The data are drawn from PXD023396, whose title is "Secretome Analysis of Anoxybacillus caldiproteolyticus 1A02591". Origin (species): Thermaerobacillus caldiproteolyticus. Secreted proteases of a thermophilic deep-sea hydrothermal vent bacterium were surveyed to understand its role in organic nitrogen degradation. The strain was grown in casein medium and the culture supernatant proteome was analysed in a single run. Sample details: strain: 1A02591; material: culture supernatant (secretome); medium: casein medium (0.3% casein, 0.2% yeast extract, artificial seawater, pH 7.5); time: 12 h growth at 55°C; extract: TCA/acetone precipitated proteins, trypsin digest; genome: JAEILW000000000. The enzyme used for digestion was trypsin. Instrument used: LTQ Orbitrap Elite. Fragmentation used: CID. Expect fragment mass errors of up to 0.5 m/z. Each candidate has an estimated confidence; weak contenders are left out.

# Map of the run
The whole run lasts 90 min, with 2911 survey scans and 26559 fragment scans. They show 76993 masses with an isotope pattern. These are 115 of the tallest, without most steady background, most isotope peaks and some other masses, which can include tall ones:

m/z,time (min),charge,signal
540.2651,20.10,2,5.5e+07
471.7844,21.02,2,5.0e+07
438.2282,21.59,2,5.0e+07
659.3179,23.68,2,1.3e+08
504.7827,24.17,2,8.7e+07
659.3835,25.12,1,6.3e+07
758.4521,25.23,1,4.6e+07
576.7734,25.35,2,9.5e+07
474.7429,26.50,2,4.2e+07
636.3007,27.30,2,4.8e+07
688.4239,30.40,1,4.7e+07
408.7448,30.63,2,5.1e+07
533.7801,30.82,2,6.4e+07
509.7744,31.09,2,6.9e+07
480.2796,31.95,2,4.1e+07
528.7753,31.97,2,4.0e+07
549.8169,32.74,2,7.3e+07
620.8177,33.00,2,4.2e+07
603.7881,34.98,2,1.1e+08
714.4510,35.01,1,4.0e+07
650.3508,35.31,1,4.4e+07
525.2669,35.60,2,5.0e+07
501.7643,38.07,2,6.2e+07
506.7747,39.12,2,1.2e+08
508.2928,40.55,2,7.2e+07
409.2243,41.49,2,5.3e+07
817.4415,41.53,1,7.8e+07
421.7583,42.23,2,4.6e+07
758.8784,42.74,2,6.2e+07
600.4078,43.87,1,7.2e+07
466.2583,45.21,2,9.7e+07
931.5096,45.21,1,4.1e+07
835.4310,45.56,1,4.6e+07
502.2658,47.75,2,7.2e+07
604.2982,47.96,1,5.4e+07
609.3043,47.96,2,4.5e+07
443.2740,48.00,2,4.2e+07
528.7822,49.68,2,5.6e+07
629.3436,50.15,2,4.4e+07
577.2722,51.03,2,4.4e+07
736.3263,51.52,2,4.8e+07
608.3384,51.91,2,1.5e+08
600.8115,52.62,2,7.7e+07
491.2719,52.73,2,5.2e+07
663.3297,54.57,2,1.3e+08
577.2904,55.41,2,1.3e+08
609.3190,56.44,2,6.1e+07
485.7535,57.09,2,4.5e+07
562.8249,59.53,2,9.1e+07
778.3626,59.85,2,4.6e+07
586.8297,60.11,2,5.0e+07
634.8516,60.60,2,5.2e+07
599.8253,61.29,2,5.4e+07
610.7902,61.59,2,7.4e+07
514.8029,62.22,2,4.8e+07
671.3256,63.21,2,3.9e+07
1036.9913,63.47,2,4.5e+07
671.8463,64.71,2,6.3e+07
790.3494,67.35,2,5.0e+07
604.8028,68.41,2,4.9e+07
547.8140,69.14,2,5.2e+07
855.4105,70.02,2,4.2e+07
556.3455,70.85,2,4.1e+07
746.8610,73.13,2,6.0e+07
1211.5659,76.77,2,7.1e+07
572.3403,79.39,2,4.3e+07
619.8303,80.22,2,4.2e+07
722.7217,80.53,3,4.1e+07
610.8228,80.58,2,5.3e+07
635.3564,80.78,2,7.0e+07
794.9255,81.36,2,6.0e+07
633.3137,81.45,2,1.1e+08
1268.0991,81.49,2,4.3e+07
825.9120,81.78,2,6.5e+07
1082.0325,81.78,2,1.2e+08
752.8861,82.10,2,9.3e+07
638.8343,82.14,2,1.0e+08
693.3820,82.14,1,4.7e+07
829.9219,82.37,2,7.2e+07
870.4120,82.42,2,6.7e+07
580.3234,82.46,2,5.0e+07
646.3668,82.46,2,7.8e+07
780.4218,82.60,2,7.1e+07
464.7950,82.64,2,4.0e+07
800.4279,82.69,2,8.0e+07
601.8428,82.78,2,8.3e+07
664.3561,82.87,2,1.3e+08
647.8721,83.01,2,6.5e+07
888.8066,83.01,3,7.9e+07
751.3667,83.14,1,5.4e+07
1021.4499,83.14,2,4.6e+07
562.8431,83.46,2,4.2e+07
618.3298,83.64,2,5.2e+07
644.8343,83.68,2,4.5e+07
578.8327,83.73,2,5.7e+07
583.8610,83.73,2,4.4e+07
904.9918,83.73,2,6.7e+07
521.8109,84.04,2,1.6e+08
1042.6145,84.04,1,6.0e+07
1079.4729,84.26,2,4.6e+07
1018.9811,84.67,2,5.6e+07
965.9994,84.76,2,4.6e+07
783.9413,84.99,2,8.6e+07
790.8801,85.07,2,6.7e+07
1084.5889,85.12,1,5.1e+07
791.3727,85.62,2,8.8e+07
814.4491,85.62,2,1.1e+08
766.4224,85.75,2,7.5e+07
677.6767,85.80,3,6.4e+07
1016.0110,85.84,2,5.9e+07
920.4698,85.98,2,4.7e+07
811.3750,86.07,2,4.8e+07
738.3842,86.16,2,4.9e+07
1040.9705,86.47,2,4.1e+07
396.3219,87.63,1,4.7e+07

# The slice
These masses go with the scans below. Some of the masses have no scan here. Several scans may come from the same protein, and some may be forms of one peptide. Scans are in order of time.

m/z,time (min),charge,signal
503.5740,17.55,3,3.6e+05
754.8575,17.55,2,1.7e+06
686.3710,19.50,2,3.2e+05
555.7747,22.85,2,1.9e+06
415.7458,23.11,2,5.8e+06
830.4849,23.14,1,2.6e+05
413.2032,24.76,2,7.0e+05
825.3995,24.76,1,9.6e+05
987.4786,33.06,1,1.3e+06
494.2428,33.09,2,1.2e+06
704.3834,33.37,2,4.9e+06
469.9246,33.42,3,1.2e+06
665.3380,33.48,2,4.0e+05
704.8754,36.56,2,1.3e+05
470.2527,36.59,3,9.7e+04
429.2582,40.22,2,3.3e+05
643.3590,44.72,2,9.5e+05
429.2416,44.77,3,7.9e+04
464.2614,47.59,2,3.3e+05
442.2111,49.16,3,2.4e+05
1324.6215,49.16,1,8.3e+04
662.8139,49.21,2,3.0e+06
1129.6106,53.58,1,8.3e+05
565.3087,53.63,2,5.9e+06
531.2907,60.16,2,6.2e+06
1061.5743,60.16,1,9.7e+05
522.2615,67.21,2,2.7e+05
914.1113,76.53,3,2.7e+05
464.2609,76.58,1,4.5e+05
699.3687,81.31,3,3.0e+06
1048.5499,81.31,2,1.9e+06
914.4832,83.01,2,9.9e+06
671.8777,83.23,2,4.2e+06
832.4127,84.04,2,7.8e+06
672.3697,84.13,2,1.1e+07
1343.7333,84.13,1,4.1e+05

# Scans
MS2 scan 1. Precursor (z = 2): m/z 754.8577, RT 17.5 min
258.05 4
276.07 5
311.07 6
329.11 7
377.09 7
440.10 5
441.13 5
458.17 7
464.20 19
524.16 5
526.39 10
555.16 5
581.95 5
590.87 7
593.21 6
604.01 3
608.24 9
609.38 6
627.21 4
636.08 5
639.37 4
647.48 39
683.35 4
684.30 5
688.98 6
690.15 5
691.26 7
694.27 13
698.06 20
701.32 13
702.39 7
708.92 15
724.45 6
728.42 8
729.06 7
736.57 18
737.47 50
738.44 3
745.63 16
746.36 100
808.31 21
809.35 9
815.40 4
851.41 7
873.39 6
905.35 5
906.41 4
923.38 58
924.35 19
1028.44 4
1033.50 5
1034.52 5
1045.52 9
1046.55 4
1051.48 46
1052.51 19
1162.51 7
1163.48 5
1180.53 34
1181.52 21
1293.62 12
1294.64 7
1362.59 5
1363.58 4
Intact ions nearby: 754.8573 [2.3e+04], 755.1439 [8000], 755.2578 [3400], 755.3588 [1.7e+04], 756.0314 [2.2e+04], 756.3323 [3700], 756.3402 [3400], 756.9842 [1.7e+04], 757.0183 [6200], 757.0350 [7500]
Peak assignments: y(2)-18 at 258.05, y(2) at 276.07, b(3)-18 at 311.07, b(3) at 329.11, y(3) at 377.09, b(4)-18 at 440.10, b(4) at 458.17, y(4) at 464.20, y(9)^2+ at 526.39, y(10)^2+ at 590.87, y(5) at 593.21, b(11)-18^2+ at 608.24, y(11)^2+ at 647.48, b(6)-18 at 683.35, b(6)-17 at 684.30, y(6) at 694.27, y(12)^2+ at 698.06, b(6) at 701.32, b(6) 13C at 702.39, parent-18^2+ at 745.63, y(7) at 808.31, y(7) 13C at 809.35, b(7) at 815.40, y(8)-18 at 905.35, y(8) at 923.38, y(8) 13C at 924.35, b(9)-17 at 1028.44, y(9)-18 at 1033.50, y(9)-17 at 1034.52, b(9) at 1045.52, b(9) 13C at 1046.55, y(9) at 1051.48, y(9) 13C at 1052.51, y(10)-18 at 1162.51, y(10) at 1180.53, y(10) 13C at 1181.52, y(11) at 1293.62, y(11) 13C at 1294.64, b(12) at 1362.59, b(12) 13C at 1363.58
First choice: NTLEKDNTESTEK (confidence 99%)
Protein: DNA-directed RNA polymerase subunit beta (rpoB, A0A7W0BZG7, Thermaerobacillus caldiproteolyticus)

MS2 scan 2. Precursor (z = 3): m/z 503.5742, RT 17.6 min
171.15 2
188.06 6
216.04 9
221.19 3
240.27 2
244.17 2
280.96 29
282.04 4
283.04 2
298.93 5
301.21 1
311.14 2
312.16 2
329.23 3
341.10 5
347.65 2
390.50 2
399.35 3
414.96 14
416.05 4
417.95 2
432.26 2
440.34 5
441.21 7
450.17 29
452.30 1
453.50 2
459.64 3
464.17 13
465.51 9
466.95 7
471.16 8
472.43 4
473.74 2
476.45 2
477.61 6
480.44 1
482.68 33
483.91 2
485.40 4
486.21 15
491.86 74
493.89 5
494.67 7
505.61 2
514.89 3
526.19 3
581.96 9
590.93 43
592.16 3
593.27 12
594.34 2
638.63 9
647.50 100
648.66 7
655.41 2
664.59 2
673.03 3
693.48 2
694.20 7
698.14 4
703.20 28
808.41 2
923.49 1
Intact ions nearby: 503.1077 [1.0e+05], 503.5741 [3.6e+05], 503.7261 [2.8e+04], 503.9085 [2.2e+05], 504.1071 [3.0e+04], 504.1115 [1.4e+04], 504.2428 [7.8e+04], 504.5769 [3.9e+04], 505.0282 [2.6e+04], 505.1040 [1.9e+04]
The same neutral mass as scan 1, at another charge and at about the same time. The peaks in common include that scan's b(3), y(4), y(5), y(6), y(7), y(9)^2+, y(10)^2+ and y(11)^2+.
Peak assignments: a(2) at 188.06, b(2) at 216.04, b(3) at 329.23, y(6)^2+ at 347.65, b(4)-17 at 441.21, b(8)-17^2+ or b(8)-18^2+ at 450.17, y(4) at 464.17, y(12)^3+ at 465.51, y(9)^2+ at 526.19, y(10)-18^2+ at 581.96, y(10)^2+ at 590.93, y(5) at 593.27, y(5) 13C at 594.34, y(11)-18^2+ or y(11)-17^2+ at 638.63, y(11)^2+ at 647.50, y(6) at 694.20, y(7) at 808.41
First choice: NTLEKDNTESTEK (confidence 99%)
Protein: DNA-directed RNA polymerase subunit beta (rpoB, A0A7W0BZG7, Thermaerobacillus caldiproteolyticus)

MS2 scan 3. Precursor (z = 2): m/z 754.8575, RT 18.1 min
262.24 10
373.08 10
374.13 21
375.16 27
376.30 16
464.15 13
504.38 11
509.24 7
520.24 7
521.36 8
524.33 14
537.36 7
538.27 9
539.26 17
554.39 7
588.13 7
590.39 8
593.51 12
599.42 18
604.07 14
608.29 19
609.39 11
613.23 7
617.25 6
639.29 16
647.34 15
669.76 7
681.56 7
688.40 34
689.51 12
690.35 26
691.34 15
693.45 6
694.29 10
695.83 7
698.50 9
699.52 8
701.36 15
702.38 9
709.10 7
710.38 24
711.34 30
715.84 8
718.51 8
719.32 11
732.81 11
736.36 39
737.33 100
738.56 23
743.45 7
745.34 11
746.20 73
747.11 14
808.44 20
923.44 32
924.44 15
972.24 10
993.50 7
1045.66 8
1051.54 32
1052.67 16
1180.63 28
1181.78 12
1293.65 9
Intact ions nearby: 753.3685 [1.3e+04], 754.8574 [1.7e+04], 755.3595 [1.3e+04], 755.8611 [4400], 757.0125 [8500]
The same neutral mass as scan 2, at another charge. The peaks in common include scan 2's y(4), y(6), y(7) and y(11)^2+.
Peak assignments: y(4) at 464.15, y(11)^2+ at 647.34, y(6) at 694.29, b(6) at 701.36, b(6) 13C at 702.38, parent-18^2+ at 746.20, y(7) at 808.44, y(8) at 923.44, y(8) 13C at 924.44, b(9) at 1045.66, y(9) at 1051.54, y(9) 13C at 1052.67, y(10) at 1180.63, y(10) 13C at 1181.78, y(11) at 1293.65
First choice: NTLEKDNTESTEK (confidence 99%)
Protein: DNA-directed RNA polymerase subunit beta (rpoB, A0A7W0BZG7, Thermaerobacillus caldiproteolyticus)

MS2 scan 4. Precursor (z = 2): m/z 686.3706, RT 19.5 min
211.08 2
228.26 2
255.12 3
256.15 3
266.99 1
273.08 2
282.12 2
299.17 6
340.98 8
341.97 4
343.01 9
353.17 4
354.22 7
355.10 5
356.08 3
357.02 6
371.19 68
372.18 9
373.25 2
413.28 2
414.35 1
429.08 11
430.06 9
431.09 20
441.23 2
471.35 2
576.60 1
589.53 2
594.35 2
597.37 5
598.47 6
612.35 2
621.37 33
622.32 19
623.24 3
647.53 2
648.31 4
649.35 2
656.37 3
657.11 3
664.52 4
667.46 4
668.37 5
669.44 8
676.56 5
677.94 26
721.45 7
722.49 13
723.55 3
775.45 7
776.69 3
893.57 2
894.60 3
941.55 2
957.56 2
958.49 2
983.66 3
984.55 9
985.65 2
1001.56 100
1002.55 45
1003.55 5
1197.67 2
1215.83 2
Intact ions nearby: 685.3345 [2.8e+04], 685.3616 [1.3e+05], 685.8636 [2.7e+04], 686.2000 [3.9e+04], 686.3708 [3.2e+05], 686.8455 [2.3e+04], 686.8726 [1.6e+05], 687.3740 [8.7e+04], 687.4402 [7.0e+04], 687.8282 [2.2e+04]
Peak assignments: b(2) at 256.15, a(3) at 343.01, b(3)-18 at 353.17, b(3)-17 at 354.22, b(3) at 371.19, b(3) 13C at 372.18, y(4)-18 at 471.35, b(5) at 597.37, y(6)-18 at 656.37, y(7) at 775.45, y(9)-18 at 983.66, y(9)-17 at 984.55, y(9)-17 13C at 985.65, y(9) at 1001.56, y(9) 13C at 1002.55
First choice: RVDPETGKVTNR (confidence 75%)
Protein: DNA-directed RNA polymerase subunit beta (rpoB, A0A7W0BZG7, Thermaerobacillus caldiproteolyticus), if the peptide is right

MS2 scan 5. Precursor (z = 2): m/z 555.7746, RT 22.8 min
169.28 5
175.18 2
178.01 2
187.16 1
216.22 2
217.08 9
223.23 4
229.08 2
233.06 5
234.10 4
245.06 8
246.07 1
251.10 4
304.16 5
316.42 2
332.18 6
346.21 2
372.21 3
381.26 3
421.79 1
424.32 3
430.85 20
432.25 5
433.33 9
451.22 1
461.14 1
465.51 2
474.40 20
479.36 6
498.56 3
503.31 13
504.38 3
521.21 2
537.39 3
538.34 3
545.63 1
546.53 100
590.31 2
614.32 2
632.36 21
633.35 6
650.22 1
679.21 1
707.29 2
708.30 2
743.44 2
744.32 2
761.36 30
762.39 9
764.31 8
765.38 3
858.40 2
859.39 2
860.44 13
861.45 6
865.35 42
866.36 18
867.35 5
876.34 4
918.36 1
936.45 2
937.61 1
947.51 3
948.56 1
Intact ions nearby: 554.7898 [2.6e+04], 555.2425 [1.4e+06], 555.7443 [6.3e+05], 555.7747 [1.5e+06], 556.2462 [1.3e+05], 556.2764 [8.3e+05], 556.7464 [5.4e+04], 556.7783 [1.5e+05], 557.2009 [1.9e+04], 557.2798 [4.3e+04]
Peak assignments: y(1) at 175.18, a(2) at 223.23, b(2)-18 at 233.06, b(2) at 251.10, y(2) at 304.16, b(3)-18 at 332.18, y(6)^2+ at 381.26, y(7)^2+ at 430.85, y(3) at 432.25, y(8)^2+ at 474.40, b(4) at 479.36, y(4) at 503.31, y(4) 13C at 504.38, parent-18^2+ at 546.53, y(5) at 632.36, y(5) 13C at 633.35, y(6) at 761.36, y(6) 13C at 762.39, y(7) at 860.44, y(7) 13C at 861.45, b(8) at 936.45, b(8) 13C at 937.61, y(8) at 947.51, y(8) 13C at 948.56
First choice: YSVEEAKER (confidence 99%)
Protein: DNA-directed RNA polymerase subunit beta (rpoB, A0A7W0BZG7, Thermaerobacillus caldiproteolyticus)

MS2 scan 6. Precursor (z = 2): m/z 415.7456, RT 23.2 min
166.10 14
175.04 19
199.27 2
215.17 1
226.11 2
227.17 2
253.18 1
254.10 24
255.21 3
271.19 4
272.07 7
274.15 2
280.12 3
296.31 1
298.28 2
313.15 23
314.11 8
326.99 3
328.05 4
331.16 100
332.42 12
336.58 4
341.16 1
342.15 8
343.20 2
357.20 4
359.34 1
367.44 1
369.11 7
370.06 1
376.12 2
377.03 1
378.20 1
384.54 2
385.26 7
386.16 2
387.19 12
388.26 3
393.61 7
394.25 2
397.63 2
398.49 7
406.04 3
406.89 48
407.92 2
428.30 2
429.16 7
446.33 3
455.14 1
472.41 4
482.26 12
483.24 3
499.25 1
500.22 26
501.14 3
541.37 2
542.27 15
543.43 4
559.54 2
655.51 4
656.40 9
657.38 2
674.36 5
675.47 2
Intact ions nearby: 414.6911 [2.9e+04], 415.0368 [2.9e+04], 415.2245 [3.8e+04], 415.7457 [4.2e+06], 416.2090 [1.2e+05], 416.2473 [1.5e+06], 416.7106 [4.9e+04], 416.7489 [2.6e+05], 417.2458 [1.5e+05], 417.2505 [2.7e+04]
Peak assignments: y(1) at 175.04, b(3)-18 at 254.10, b(3) at 272.07, y(2)-18 at 313.15, y(2) at 331.16, a(4) at 357.20, b(4) at 385.26, b(4) 13C at 386.16, y(6)^2+ at 387.19, parent-18^2+ at 406.89, y(3)-17 at 429.16, y(3) at 446.33, b(5)-18 at 482.26, b(5)-18 13C at 483.24, b(5) at 500.22, b(5) 13C at 501.14, y(4)-17 at 542.27, y(4)-17 13C at 543.43, b(6) at 656.40, b(6) 13C at 657.38
First choice: GTIIDRR (confidence 95%)
Protein: DNA-directed RNA polymerase subunit beta (rpoB, A0A7W0BZG7, Thermaerobacillus caldiproteolyticus)

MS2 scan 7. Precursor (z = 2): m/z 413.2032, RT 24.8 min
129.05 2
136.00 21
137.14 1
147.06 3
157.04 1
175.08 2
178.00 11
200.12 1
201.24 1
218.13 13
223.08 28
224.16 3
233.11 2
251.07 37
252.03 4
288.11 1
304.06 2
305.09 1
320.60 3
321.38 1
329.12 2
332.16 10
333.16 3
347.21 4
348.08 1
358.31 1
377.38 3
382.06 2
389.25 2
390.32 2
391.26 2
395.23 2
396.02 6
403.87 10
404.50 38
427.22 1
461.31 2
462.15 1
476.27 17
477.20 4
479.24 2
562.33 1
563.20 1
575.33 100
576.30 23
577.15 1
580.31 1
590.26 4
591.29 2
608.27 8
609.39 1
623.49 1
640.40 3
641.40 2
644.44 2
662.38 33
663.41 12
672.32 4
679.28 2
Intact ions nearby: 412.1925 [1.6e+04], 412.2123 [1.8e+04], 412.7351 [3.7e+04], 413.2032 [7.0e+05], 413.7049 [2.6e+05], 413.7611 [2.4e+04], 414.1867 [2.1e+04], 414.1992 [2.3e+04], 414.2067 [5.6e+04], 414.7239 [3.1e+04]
Relative to scan 5, this peptide measures about 285.14 Da lighter. Recurring here: that scan's b(2) and b(4). Moved by the same mass: scan 5's y(3) to 147.06 (y(1) here), y(4) to 218.13 (y(2) here), y(5) to 347.21 (y(3) here), y(6) to 476.27 (y(4) here), y(7) to 575.33 (y(5) here).
Peak assignments: y(1) at 147.06, y(2) at 218.13, a(2) at 223.08, b(2) at 251.07, b(3)-18 at 332.16, y(3) at 347.21, parent-18^2+ at 404.50, y(4) at 476.27, y(4) 13C at 477.20, b(4) at 479.24, y(5) at 575.33, y(5) 13C at 576.30, b(5)-18 at 590.26, b(5)-18 13C at 591.29, b(5) at 608.27, b(5) 13C at 609.39, y(6)-18 at 644.44, y(6) at 662.38, y(6) 13C at 663.41
First choice: YSVEEAK (confidence 99%)
Protein: DNA-directed RNA polymerase subunit beta (rpoB, A0A7W0BZG7, Thermaerobacillus caldiproteolyticus)

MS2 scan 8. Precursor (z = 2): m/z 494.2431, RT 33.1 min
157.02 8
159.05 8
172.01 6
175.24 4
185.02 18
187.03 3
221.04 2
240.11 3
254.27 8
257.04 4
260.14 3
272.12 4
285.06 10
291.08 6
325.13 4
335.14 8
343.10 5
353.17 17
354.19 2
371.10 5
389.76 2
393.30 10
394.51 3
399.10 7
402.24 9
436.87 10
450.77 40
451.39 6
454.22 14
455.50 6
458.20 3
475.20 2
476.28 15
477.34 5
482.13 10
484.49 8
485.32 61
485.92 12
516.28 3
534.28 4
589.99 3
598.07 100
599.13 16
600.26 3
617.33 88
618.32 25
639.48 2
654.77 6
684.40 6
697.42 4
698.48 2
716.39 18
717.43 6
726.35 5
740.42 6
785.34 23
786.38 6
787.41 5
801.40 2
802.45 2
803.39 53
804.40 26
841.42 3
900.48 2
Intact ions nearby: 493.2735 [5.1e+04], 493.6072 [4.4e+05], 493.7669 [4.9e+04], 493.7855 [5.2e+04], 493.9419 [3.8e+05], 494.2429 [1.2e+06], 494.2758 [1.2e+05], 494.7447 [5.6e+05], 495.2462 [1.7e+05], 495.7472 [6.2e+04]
Peak assignments: a(2) at 157.02, b(2) at 185.02, b(3) at 272.12, y(3) at 291.08, b(4)-18 at 353.17, b(4)-18 13C at 354.19, b(4) at 371.10, y(7)-18^2+ at 393.30, y(7)^2+ at 402.24, y(8)^2+ at 450.77, y(4) at 454.22, parent-18^2+ at 485.32, b(5)-18 at 516.28, b(5) at 534.28, y(5) at 617.33, y(5) 13C at 618.32, b(6) at 697.42, y(6) at 716.39, y(6) 13C at 717.43, y(7)-18 at 785.34, y(7) at 803.39, y(7) 13C at 804.40, b(8) at 841.42, y(8) at 900.48
First choice: SPSVYYSGK (confidence 99%)
Protein: DNA-directed RNA polymerase subunit beta (rpoB, A0A7W0BZG7, Thermaerobacillus caldiproteolyticus)

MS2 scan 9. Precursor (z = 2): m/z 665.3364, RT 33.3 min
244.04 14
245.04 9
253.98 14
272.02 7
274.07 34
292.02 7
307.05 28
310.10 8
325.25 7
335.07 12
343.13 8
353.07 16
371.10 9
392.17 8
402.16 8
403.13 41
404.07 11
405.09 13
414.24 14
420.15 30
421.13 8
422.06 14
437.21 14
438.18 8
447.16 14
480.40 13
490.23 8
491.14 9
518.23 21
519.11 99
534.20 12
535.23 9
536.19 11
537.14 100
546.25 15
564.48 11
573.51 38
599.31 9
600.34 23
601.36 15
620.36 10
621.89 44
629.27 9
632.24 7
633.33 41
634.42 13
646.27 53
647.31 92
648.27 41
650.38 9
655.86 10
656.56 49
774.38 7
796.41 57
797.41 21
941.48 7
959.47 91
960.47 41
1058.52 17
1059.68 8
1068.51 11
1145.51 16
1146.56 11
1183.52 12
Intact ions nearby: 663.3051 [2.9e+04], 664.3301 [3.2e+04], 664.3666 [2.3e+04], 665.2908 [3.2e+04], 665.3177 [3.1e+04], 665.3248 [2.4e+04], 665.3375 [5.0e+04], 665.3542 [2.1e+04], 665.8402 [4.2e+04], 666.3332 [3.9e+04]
Relative to scan 8, the neutral mass is about 342.19 Da heavier. The peaks in common include scan 8's b(3), b(4) and b(5). Shifted by that mass: scan 8's b(8) to 1183.52 (b(11) here), y(3) to 633.33 (y(6) here), y(4) to 796.41 (y(7) here), y(5) to 959.47 (y(8) here), y(6) to 1058.52 (y(9) here).
Peak assignments: a(3) or y(2)-18 at 244.04, b(3) at 272.02, b(4)-18 at 353.07, b(4) at 371.10, y(8)^2+ at 480.40, b(5) at 534.20, y(5) at 546.25, y(10)^2+ at 573.51, y(11)^2+ at 621.89, y(6) at 633.33, y(6) 13C at 634.42, parent-18^2+ at 656.56, y(7) at 796.41, y(7) 13C at 797.41, y(8) at 959.47, y(8) 13C at 960.47, y(9) at 1058.52, y(9) 13C at 1059.68, b(10) at 1068.51, y(10) at 1145.51, y(10) 13C at 1146.56, b(11) at 1183.52
First choice: SPSVYYSGKVDK (confidence 99%)
Protein: DNA-directed RNA polymerase subunit beta (rpoB, A0A7W0BZG7, Thermaerobacillus caldiproteolyticus)

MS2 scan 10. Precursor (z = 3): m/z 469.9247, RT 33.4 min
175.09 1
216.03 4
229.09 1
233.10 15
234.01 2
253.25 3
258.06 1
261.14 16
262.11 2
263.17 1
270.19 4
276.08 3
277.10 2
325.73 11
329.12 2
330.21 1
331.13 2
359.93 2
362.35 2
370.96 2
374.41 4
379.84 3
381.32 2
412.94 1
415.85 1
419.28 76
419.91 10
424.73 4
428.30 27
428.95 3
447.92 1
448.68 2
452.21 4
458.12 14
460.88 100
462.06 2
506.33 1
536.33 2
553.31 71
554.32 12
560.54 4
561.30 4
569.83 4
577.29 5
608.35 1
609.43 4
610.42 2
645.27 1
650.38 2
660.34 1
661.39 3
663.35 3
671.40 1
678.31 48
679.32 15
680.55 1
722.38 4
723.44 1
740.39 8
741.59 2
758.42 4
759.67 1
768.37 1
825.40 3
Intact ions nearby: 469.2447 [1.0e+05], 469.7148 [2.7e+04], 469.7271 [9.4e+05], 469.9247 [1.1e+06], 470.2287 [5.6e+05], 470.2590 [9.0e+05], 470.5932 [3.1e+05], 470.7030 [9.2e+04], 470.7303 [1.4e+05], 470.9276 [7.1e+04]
Peak assignments: b(2)-17 at 253.25, b(2) at 270.19, b(6)^2+ at 325.73, b(7)^2+ at 374.41, y(7)^2+ at 379.84, y(8)-18^2+ at 419.28, b(8)^2+ at 424.73, y(8)^2+ at 428.30, b(5) at 553.31, b(5) 13C at 554.32, y(11)^2+ at 569.83, b(6) at 650.38, y(6) at 661.39, y(7)-18 at 740.39, y(7) at 758.42
First choice: LRPGEPPTVENAK (confidence 99%)
Protein: DNA-directed RNA polymerase subunit beta (rpoB, A0A7W0BZG7, Thermaerobacillus caldiproteolyticus)

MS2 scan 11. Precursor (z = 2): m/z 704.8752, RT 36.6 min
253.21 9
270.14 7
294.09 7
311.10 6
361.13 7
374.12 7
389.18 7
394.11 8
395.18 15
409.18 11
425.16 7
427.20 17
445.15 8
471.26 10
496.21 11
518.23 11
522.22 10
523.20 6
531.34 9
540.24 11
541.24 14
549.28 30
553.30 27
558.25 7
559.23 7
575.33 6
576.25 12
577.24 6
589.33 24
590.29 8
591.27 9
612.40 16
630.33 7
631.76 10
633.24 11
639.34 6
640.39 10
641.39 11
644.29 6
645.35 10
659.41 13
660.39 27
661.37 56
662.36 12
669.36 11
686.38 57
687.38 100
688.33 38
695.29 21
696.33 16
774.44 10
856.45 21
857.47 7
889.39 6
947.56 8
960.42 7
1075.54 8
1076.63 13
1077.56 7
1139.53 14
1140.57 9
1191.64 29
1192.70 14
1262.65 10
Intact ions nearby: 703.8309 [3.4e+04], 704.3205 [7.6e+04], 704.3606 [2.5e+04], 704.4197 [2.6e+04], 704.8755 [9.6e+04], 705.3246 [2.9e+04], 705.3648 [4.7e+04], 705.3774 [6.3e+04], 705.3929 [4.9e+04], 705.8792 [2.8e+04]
Peak assignments: b(2)-17 at 253.21, b(2) at 270.14, y(4)-17 at 445.15, b(5) at 553.30, y(12)-18^2+ at 639.34, y(6)-18 at 644.29, y(6)-17 at 645.35, y(6) at 662.36, y(8) at 856.45, y(8) 13C at 857.47, b(9) at 947.56, b(10) at 1076.63, b(10) 13C at 1077.56, y(11) at 1139.53, y(11) 13C at 1140.57, b(11) at 1191.64, b(11) 13C at 1192.70, b(12) at 1262.65
First choice: LRPGEPPTVEN[Deamidated]AK (confidence 95%)
Protein: DNA-directed RNA polymerase subunit beta (rpoB, A0A7W0BZG7, Thermaerobacillus caldiproteolyticus)

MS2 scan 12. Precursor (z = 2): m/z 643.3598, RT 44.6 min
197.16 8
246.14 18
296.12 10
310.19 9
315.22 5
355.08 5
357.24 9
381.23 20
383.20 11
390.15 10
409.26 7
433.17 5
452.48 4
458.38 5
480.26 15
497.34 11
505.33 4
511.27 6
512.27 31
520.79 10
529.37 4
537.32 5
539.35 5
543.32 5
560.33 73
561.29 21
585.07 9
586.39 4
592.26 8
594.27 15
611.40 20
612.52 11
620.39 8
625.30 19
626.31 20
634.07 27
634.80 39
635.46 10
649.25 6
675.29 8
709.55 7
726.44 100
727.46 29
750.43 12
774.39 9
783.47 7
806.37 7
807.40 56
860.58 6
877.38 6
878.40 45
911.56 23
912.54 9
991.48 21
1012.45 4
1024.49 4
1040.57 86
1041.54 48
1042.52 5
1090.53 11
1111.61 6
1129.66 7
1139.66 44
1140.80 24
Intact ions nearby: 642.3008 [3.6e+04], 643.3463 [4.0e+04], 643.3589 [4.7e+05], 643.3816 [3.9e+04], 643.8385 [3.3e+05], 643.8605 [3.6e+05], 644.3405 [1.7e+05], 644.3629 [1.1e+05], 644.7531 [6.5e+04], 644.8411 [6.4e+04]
Peak assignments: y(2) at 246.14, y(3)-18 at 357.24, b(3) at 383.20, y(8)^2+ at 452.48, b(4) at 512.27, b(9)^2+ at 520.79, y(5)-17 at 543.32, y(5) at 560.33, y(5) 13C at 561.29, b(5) at 611.40, parent-18^2+ at 634.80, y(6) at 675.29, b(6)-17 at 709.55, b(6) at 726.44, b(6) 13C at 727.46, y(7) at 774.39, b(7) at 783.47, b(8) at 911.56, b(8) 13C at 912.54, b(9) at 1040.57, b(9) 13C at 1041.54, y(10) at 1129.66, b(10) at 1139.66, b(10) 13C at 1140.80
First choice: RLIEVDGQEVK (confidence 99%)
Protein: DNA-directed RNA polymerase subunit beta (rpoB, A0A7W0BZG7, Thermaerobacillus caldiproteolyticus)

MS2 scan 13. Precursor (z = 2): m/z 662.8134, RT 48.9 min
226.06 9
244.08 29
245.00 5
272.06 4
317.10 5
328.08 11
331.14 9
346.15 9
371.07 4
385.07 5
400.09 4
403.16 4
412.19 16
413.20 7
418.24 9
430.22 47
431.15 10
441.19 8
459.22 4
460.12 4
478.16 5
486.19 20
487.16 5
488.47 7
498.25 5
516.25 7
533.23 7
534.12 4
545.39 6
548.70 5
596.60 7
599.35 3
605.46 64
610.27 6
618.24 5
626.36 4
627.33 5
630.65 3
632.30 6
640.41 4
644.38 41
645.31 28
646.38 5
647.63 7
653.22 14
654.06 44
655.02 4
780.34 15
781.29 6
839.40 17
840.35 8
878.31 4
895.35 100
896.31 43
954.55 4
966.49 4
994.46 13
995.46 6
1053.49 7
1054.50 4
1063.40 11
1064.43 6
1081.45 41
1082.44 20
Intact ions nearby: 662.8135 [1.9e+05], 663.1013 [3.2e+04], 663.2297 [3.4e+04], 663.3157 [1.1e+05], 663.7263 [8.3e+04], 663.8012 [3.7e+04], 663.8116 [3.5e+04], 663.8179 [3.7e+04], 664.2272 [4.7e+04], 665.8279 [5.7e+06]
Peak assignments: y(2)-18 at 226.06, y(2) or a(2) at 244.08, b(2) at 272.06, y(3) at 331.14, b(3) at 371.07, y(4)-18 at 412.19, y(4) at 430.22, y(4) 13C at 431.15, b(4) at 486.19, b(4) 13C at 487.16, y(5) at 545.39, y(10)^2+ at 605.46, b(5)-17 at 632.30, parent-18^2+ at 654.06, b(6) at 780.34, b(6) 13C at 781.29, y(7) at 839.40, y(7) 13C at 840.35, b(7)-17 at 878.31, b(7) at 895.35, b(7) 13C at 896.31, y(8) at 954.55, b(8) at 994.46, b(8) 13C at 995.46, b(9)-18 at 1063.40, b(9) at 1081.45, b(9) 13C at 1082.44
First choice: DRVDYMDVSPK (confidence 99%)
Protein: DNA-directed RNA polymerase subunit beta (rpoB, A0A7W0BZG7, Thermaerobacillus caldiproteolyticus)

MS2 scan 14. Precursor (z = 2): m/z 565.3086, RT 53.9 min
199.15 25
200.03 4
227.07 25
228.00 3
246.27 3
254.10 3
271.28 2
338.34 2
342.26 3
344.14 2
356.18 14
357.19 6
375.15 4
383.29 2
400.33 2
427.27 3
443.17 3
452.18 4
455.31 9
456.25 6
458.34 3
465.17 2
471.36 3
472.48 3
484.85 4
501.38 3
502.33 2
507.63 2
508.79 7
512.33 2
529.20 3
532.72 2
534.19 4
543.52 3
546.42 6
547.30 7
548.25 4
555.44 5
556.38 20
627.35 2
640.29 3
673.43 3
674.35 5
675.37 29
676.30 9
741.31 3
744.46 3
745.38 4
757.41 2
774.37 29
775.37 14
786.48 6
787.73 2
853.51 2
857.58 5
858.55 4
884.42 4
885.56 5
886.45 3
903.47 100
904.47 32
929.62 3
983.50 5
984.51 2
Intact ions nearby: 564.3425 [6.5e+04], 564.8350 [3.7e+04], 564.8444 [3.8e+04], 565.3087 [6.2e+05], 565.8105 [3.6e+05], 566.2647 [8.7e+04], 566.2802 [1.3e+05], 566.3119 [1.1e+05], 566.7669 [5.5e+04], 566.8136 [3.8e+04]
Relative to scan 12, this peptide measures about 156.10 Da lighter. The peaks in common include that scan's y(2), y(6), y(7) and y(8)^2+. Moved by the same mass: scan 12's b(3) to 227.07 (b(2) here), b(4) to 356.18 (b(3) here), b(5) to 455.31 (b(4) here), b(7) to 627.35 (b(6) here), b(9) to 884.42 (b(8) here).
Peak assignments: a(2) at 199.15, b(2) at 227.07, y(2) at 246.27, b(3) at 356.18, y(3) at 375.15, a(4) at 427.27, y(8)^2+ at 452.18, b(4) at 455.31, y(9)^2+ at 508.79, parent-18^2+ at 556.38, b(6) at 627.35, y(6) at 675.37, y(6) 13C at 676.30, y(7)-17 at 757.41, y(7) at 774.37, y(7) 13C at 775.37, b(8) at 884.42, y(8) at 903.47, y(8) 13C at 904.47, b(9) at 983.50, b(9) 13C at 984.51
First choice: LIEVDGQEVK (confidence 99%)
Protein: DNA-directed RNA polymerase subunit beta (rpoB, A0A7W0BZG7, Thermaerobacillus caldiproteolyticus)

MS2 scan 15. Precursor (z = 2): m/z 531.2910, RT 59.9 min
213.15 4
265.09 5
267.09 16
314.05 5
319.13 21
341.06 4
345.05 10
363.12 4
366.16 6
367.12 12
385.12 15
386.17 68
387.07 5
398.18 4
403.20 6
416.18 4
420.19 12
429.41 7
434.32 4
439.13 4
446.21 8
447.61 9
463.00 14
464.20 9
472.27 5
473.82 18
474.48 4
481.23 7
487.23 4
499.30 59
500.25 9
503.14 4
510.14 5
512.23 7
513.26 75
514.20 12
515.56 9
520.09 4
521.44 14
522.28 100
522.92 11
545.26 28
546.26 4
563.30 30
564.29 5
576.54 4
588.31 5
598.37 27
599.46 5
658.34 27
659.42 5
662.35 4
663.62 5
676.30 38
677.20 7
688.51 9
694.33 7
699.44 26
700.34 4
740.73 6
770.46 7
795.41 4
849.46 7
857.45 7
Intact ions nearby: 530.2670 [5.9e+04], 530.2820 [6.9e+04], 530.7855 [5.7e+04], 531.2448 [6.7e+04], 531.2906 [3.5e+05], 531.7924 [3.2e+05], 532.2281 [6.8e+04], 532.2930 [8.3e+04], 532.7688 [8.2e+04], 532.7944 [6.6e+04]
Peak assignments: b(4) at 363.12, y(3) at 386.17, y(3) 13C at 387.07, b(5)-18 at 446.21, y(4) at 499.30, y(4) 13C at 500.25, parent-18^2+ at 522.28, b(6)-18 at 545.26, b(6)-18 13C at 546.26, b(6) at 563.30, b(6) 13C at 564.29, y(5) at 598.37, y(5) 13C at 599.46, b(7)-18 at 658.34, b(7)-18 13C at 659.42, b(7) at 676.30, b(7) 13C at 677.20, y(6) at 699.44, y(6) 13C at 700.34, y(7) at 770.46, y(8) at 857.45
First choice: GFSATVIPNR (confidence 99%)
Protein: DNA-directed RNA polymerase subunit beta (rpoB, A0A7W0BZG7, Thermaerobacillus caldiproteolyticus)

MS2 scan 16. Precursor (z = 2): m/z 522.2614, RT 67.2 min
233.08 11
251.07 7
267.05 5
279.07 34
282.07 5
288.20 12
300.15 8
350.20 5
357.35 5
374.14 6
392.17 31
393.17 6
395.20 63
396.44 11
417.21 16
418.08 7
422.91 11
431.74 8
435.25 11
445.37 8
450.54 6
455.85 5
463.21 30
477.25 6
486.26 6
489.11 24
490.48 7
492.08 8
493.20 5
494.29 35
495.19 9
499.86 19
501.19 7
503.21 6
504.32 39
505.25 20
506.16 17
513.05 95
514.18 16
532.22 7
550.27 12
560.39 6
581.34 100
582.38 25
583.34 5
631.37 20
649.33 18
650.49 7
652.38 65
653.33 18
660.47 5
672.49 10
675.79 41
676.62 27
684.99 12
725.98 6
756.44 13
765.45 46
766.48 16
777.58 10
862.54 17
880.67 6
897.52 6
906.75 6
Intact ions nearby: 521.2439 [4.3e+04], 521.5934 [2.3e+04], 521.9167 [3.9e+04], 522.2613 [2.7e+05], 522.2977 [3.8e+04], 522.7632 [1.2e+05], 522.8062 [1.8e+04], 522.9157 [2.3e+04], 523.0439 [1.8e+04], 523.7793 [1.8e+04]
Peak assignments: a(2) at 251.07, b(2) at 279.07, b(3)-18 at 374.14, b(3) at 392.17, b(3) 13C at 393.17, y(3) at 395.20, a(4) at 435.25, b(4) at 463.21, y(4)-17 at 477.25, y(4) at 494.29, y(4) 13C at 495.19, parent-18^2+ at 513.05, b(5)-18 at 532.22, b(5) at 550.27, y(5) at 581.34, y(5) 13C at 582.38, b(6)-18 at 631.37, b(6) at 649.33, b(6) 13C at 650.49, y(6) at 652.38, y(6) 13C at 653.33, y(7) at 765.45, y(7) 13C at 766.48, b(8) at 862.54
First choice: YDLASVGRY (confidence 99%)
Protein: DNA-directed RNA polymerase subunit beta (rpoB, A0A7W0BZG7, Thermaerobacillus caldiproteolyticus)

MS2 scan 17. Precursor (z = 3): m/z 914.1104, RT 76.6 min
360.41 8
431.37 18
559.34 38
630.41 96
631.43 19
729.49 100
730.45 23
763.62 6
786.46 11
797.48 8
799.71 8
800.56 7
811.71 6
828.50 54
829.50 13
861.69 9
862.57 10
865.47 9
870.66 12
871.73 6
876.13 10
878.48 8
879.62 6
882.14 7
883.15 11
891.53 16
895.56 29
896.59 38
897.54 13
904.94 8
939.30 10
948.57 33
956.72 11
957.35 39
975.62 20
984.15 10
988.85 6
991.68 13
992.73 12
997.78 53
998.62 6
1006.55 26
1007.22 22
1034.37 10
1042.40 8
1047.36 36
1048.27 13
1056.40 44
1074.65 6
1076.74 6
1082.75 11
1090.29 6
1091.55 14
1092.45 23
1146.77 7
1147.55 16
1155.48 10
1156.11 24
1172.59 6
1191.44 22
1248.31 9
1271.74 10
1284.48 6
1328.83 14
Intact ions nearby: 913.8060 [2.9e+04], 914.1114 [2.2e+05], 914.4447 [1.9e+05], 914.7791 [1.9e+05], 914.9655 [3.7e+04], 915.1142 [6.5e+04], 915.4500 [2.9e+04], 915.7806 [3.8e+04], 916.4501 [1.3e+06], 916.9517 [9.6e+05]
Peak assignments: y(3) at 360.41, y(4) at 431.37, y(5) at 559.34, y(6) at 630.41, y(6) 13C at 631.43, y(7) at 729.49, y(7) 13C at 730.45, y(14)^2+ at 797.48, y(8) at 828.50, y(8) 13C at 829.50, b(7) at 862.57, b(16)^2+ at 957.35, b(8) at 975.62, y(9) at 991.68, b(17)-18^2+ at 997.78, b(17)^2+ at 1006.55, b(18)^2+ at 1056.40, b(9) at 1076.74, b(19)-18^2+ at 1082.75, b(19)^2+ at 1091.55, b(20)-18^2+ at 1146.77, b(20)^2+ at 1155.48, b(21)^2+ at 1191.44, b(22)^2+ at 1248.31
First choice: VTNRIDYLTADEEDNYVVAQANAR (confidence 99%)
Protein: DNA-directed RNA polymerase subunit beta (rpoB, A0A7W0BZG7, Thermaerobacillus caldiproteolyticus)

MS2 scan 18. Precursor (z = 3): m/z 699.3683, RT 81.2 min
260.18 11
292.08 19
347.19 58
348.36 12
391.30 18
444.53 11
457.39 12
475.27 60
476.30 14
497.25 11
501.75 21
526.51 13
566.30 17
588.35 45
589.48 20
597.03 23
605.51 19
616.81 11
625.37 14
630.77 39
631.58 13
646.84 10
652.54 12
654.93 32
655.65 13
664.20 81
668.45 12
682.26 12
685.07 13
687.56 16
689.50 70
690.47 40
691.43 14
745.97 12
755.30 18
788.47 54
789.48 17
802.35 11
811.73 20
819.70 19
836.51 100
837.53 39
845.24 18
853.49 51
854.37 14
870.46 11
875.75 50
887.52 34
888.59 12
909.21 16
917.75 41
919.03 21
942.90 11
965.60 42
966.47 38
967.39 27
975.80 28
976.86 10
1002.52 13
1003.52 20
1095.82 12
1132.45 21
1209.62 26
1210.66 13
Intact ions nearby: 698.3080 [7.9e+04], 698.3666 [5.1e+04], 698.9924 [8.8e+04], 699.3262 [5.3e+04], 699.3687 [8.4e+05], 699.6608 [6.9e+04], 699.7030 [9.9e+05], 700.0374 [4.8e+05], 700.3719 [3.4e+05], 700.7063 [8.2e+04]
Peak assignments: y(2) at 260.18, y(3) at 347.19, b(3) at 391.30, b(9)^2+ at 444.53, y(4) at 475.27, y(4) 13C at 476.30, b(10)^2+ at 501.75, b(11)^2+ at 566.30, y(5) at 588.35, y(5) 13C at 589.48, y(10)^2+ at 605.51, b(12)^2+ at 630.77, y(11)^2+ at 654.93, y(6) at 689.50, y(6) 13C at 690.47, b(14)-18^2+ at 745.97, b(8) at 788.47, b(8) 13C at 789.48, b(15)^2+ at 811.73, y(7) at 836.51, y(7) 13C at 837.53, y(16)^2+ at 853.49, b(16)^2+ at 875.75, b(9) at 887.52, b(9) 13C at 888.59, y(17)^2+ at 917.75, b(17)^2+ at 919.03, y(8) at 965.60, b(18)^2+ at 975.80, b(10) at 1002.52, y(10) at 1209.62, y(10) 13C at 1210.66
First choice: VYKPSGGVVDEEFTLQSIK (confidence 99%)
Protein: DNA-directed RNA polymerase subunit beta (rpoB, A0A7W0BZG7, Thermaerobacillus caldiproteolyticus)

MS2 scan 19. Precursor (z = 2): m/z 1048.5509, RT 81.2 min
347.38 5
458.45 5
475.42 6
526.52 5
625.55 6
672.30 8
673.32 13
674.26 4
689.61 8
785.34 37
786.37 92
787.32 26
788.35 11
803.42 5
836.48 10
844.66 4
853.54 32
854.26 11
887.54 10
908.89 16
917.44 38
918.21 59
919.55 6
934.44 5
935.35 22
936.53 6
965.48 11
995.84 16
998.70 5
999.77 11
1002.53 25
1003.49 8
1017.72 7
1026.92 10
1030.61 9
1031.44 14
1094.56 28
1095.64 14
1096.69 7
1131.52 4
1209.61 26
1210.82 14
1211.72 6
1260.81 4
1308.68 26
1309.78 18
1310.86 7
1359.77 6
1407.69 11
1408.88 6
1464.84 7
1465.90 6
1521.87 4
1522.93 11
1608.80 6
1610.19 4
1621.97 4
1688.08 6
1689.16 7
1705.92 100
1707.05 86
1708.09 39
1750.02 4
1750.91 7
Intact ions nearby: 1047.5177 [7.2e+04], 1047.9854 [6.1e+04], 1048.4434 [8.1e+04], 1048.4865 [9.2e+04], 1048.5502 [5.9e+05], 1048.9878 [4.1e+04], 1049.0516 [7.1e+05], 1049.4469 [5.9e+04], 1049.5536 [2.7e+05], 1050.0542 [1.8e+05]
Same neutral mass as scan 18, in a different charge state and at about the same time. The peaks in common include scan 18's b(10), y(3), y(4), y(7), y(8), y(10), y(16)^2+ and y(17)^2+.
Peak assignments: y(3) at 347.38, y(4) at 475.42, b(7)-17 at 672.30, y(6) or b(7) at 689.61, y(7) at 836.48, y(16)^2+ at 853.54, b(9) at 887.54, y(17)^2+ at 917.44, y(8) at 965.48, b(10) at 1002.53, b(10) 13C at 1003.49, y(9) at 1094.56, y(9) 13C at 1095.64, b(11) at 1131.52, y(10) at 1209.61, b(12) at 1260.81, y(11) at 1308.68, y(11) 13C at 1309.78, y(12) or b(13) at 1407.69, y(13) at 1464.84, y(13) 13C at 1465.90, y(14) at 1521.87, y(15) at 1608.80, b(15) at 1621.97, y(16) at 1705.92, y(16) 13C at 1707.05, b(16) at 1750.02
First choice: VYKPSGGVVDEEFTLQSIK (confidence 99%)
Protein: DNA-directed RNA polymerase subunit beta (rpoB, A0A7W0BZG7, Thermaerobacillus caldiproteolyticus)

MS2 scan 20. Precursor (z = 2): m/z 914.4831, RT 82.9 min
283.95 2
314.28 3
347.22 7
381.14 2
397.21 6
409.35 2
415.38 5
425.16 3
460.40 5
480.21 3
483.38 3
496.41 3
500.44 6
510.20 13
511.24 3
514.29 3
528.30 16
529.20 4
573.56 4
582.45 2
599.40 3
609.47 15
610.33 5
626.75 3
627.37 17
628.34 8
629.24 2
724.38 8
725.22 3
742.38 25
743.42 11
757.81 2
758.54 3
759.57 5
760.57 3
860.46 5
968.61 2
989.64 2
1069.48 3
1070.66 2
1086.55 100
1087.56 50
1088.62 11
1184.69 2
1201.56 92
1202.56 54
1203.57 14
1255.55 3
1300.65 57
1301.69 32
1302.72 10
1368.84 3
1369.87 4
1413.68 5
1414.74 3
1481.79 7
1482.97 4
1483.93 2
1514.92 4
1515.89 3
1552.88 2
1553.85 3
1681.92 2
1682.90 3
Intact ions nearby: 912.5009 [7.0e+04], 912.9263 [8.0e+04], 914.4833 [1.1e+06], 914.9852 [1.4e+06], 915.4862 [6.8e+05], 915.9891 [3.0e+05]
Peak assignments: b(3) at 314.28, y(3) at 347.22, b(4)-18 at 397.21, y(4) at 460.40, a(5) at 500.44, b(5)-18 at 510.20, b(5) at 528.30, b(5) 13C at 529.20, a(6) at 599.40, b(6)-18 at 609.47, b(6) at 627.37, b(6) 13C at 628.34, b(7)-18 at 724.38, b(7)-18 13C at 725.22, b(7) at 742.38, b(7) 13C at 743.42, y(14)^2+ at 757.81, y(8) at 860.46, b(9) at 968.61, y(9) at 989.64, y(10) at 1086.55, y(10) 13C at 1087.56, y(11) at 1201.56, y(11) 13C at 1202.56, b(12) at 1255.55, y(12) at 1300.65, y(12) 13C at 1301.69, y(13) at 1413.68, y(13) 13C at 1414.74, b(14) at 1481.79, b(14) 13C at 1482.97, y(14) at 1514.92, y(14) 13C at 1515.89, b(15) at 1552.88, b(16) at 1681.92, b(16) 13C at 1682.90
First choice: LAETLVDPETGEIIAEK (confidence 99%)
Protein: DNA-directed RNA polymerase subunit beta (rpoB, A0A7W0BZG7, Thermaerobacillus caldiproteolyticus)

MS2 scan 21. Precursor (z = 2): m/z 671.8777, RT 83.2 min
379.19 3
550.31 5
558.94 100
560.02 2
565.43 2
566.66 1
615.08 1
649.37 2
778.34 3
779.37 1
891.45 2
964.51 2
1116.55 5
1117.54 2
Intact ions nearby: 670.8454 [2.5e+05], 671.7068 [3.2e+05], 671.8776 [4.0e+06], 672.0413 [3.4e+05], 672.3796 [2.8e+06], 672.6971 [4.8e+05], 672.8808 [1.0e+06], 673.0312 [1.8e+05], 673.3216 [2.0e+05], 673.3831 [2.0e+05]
Peak assignments: y(3) at 379.19, y(10)^2+ at 558.94, y(7) at 778.34, y(7) 13C at 779.37, b(9) at 964.51, y(10) at 1116.55, y(10) 13C at 1117.54
First choice: ILPQLENGVGFR (confidence 99%)
Protein: DNA-directed RNA polymerase subunit beta (rpoB, A0A7W0BZG7, Thermaerobacillus caldiproteolyticus)

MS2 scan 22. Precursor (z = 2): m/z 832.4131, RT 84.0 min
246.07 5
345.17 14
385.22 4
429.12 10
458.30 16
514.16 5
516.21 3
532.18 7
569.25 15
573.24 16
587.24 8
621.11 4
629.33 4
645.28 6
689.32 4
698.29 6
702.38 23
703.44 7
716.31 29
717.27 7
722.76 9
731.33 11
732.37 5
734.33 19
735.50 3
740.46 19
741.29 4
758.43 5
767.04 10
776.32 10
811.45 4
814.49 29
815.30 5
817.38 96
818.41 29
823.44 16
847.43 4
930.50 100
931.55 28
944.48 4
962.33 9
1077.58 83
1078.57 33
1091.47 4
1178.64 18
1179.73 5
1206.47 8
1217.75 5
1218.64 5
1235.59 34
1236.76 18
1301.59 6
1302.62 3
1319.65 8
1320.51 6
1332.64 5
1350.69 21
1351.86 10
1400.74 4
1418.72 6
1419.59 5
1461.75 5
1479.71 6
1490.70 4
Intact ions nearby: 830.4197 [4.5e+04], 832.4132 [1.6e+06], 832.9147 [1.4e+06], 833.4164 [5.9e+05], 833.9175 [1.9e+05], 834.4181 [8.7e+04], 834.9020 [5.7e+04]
Peak assignments: y(2) at 246.07, y(3) at 345.17, b(4) at 429.12, y(4) at 458.30, b(6)-18 at 569.25, y(5) at 573.24, b(6) at 587.24, y(6) at 702.38, y(6) 13C at 703.44, b(7)-18 at 716.31, b(7)-18 13C at 717.27, y(13)-18^2+ at 731.33, b(7) at 734.33, b(7) 13C at 735.50, y(13)^2+ at 740.46, y(14)-18^2+ at 767.04, y(14)^2+ at 776.32, y(7) at 817.38, y(7) 13C at 818.41, parent-18^2+ at 823.44, b(8) at 847.43, y(8) at 930.50, y(8) 13C at 931.55, b(9)-18 at 944.48, b(9) at 962.33, y(9) at 1077.58, y(9) 13C at 1078.57, b(10) at 1091.47, y(10) at 1178.64, y(10) 13C at 1179.73, b(11) at 1206.47, y(11)-18 at 1217.75, y(11) at 1235.59, y(11) 13C at 1236.76, b(12)-18 at 1301.59, b(12)-18 13C at 1302.62, b(12) at 1319.65, b(12) 13C at 1320.51, y(12)-18 at 1332.64, y(12) at 1350.69, y(12) 13C at 1351.86, b(13)-18 at 1400.74, b(13) at 1418.72, b(13) 13C at 1419.59, y(13) at 1479.71
First choice: IAEDGTFLDEDIVAR (confidence 99%)
Protein: DNA-directed RNA polymerase subunit beta (rpoB, A0A7W0BZG7, Thermaerobacillus caldiproteolyticus)

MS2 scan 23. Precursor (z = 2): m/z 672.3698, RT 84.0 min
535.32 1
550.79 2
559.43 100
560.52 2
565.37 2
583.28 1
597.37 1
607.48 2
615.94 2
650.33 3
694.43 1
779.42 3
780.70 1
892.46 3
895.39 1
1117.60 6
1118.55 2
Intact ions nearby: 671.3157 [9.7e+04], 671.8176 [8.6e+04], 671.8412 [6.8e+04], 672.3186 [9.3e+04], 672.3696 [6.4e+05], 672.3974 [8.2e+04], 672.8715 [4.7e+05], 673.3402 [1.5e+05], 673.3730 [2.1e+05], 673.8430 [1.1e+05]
Peak assignments: y(5) at 535.32, y(10)^2+ at 559.43, b(5) at 565.37, y(6) at 650.33, b(6) at 694.43, y(7) at 779.42, y(8) at 892.46, y(10) at 1117.60, y(10) 13C at 1118.55
First choice: ILPQLEN[Deamidated]GVGFR (confidence 98%)
Protein: DNA-directed RNA polymerase subunit beta (rpoB, A0A7W0BZG7, Thermaerobacillus caldiproteolyticus)

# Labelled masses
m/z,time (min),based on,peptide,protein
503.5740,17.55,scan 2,NTLEKDNTESTEK,rpoB
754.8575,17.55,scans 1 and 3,NTLEKDNTESTEK,rpoB
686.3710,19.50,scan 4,RVDPETGKVTNR (uncertain),"rpoB, if the peptide is right"
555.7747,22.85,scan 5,YSVEEAKER,rpoB
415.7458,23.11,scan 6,GTIIDRR,rpoB
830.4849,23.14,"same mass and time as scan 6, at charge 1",GTIIDRR,rpoB
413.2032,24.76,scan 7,YSVEEAK,rpoB
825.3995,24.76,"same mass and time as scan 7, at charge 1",YSVEEAK,rpoB
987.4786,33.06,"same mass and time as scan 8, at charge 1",SPSVYYSGK,rpoB
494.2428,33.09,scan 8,SPSVYYSGK,rpoB
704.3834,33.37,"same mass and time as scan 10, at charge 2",LRPGEPPTVENAK,rpoB
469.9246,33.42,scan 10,LRPGEPPTVENAK,rpoB
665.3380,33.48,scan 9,SPSVYYSGKVDK,rpoB
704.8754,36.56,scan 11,LRPGEPPTVEN[Deamidated]AK,rpoB
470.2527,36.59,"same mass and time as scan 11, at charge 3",LRPGEPPTVEN[Deamidated]AK,rpoB
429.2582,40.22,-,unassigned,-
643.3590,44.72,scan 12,RLIEVDGQEVK,rpoB
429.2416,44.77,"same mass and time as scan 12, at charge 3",RLIEVDGQEVK,rpoB
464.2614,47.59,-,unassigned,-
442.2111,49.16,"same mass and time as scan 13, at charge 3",DRVDYMDVSPK,rpoB
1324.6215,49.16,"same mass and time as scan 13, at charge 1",DRVDYMDVSPK,rpoB
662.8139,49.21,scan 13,DRVDYMDVSPK,rpoB
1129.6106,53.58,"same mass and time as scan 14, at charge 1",LIEVDGQEVK,rpoB
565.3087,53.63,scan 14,LIEVDGQEVK,rpoB
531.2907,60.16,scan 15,GFSATVIPNR,rpoB
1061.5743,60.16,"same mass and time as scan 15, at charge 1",GFSATVIPNR,rpoB
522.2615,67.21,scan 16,YDLASVGRY,rpoB
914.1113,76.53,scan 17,VTNRIDYLTADEEDNYVVAQANAR,rpoB
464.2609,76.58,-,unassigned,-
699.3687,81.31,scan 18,VYKPSGGVVDEEFTLQSIK,rpoB
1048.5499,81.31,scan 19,VYKPSGGVVDEEFTLQSIK,rpoB
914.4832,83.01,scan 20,LAETLVDPETGEIIAEK,rpoB
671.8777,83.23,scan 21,ILPQLENGVGFR,rpoB
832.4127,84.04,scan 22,IAEDGTFLDEDIVAR,rpoB
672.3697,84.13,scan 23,ILPQLEN[Deamidated]GVGFR,rpoB
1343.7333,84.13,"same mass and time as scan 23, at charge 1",ILPQLEN[Deamidated]GVGFR,rpoB

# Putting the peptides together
- Scans 1, 2, 3, 5, 6, 7, 8, 9, 10, 11, 12, 13, 14, 15, 16, 17, 18, 19, 20, 21, 22 and 23: 17 peptides of DNA-directed RNA polymerase subunit beta (rpoB, A0A7W0BZG7, Thermaerobacillus caldiproteolyticus). These scans cover residues 76-84, 141-152, 157-166, 219-231, 240-252, 265-273, 290-313, 318-348, 557-595, 606-616 and 694-704 of its 1188 residues. Scan 4 may belong here too.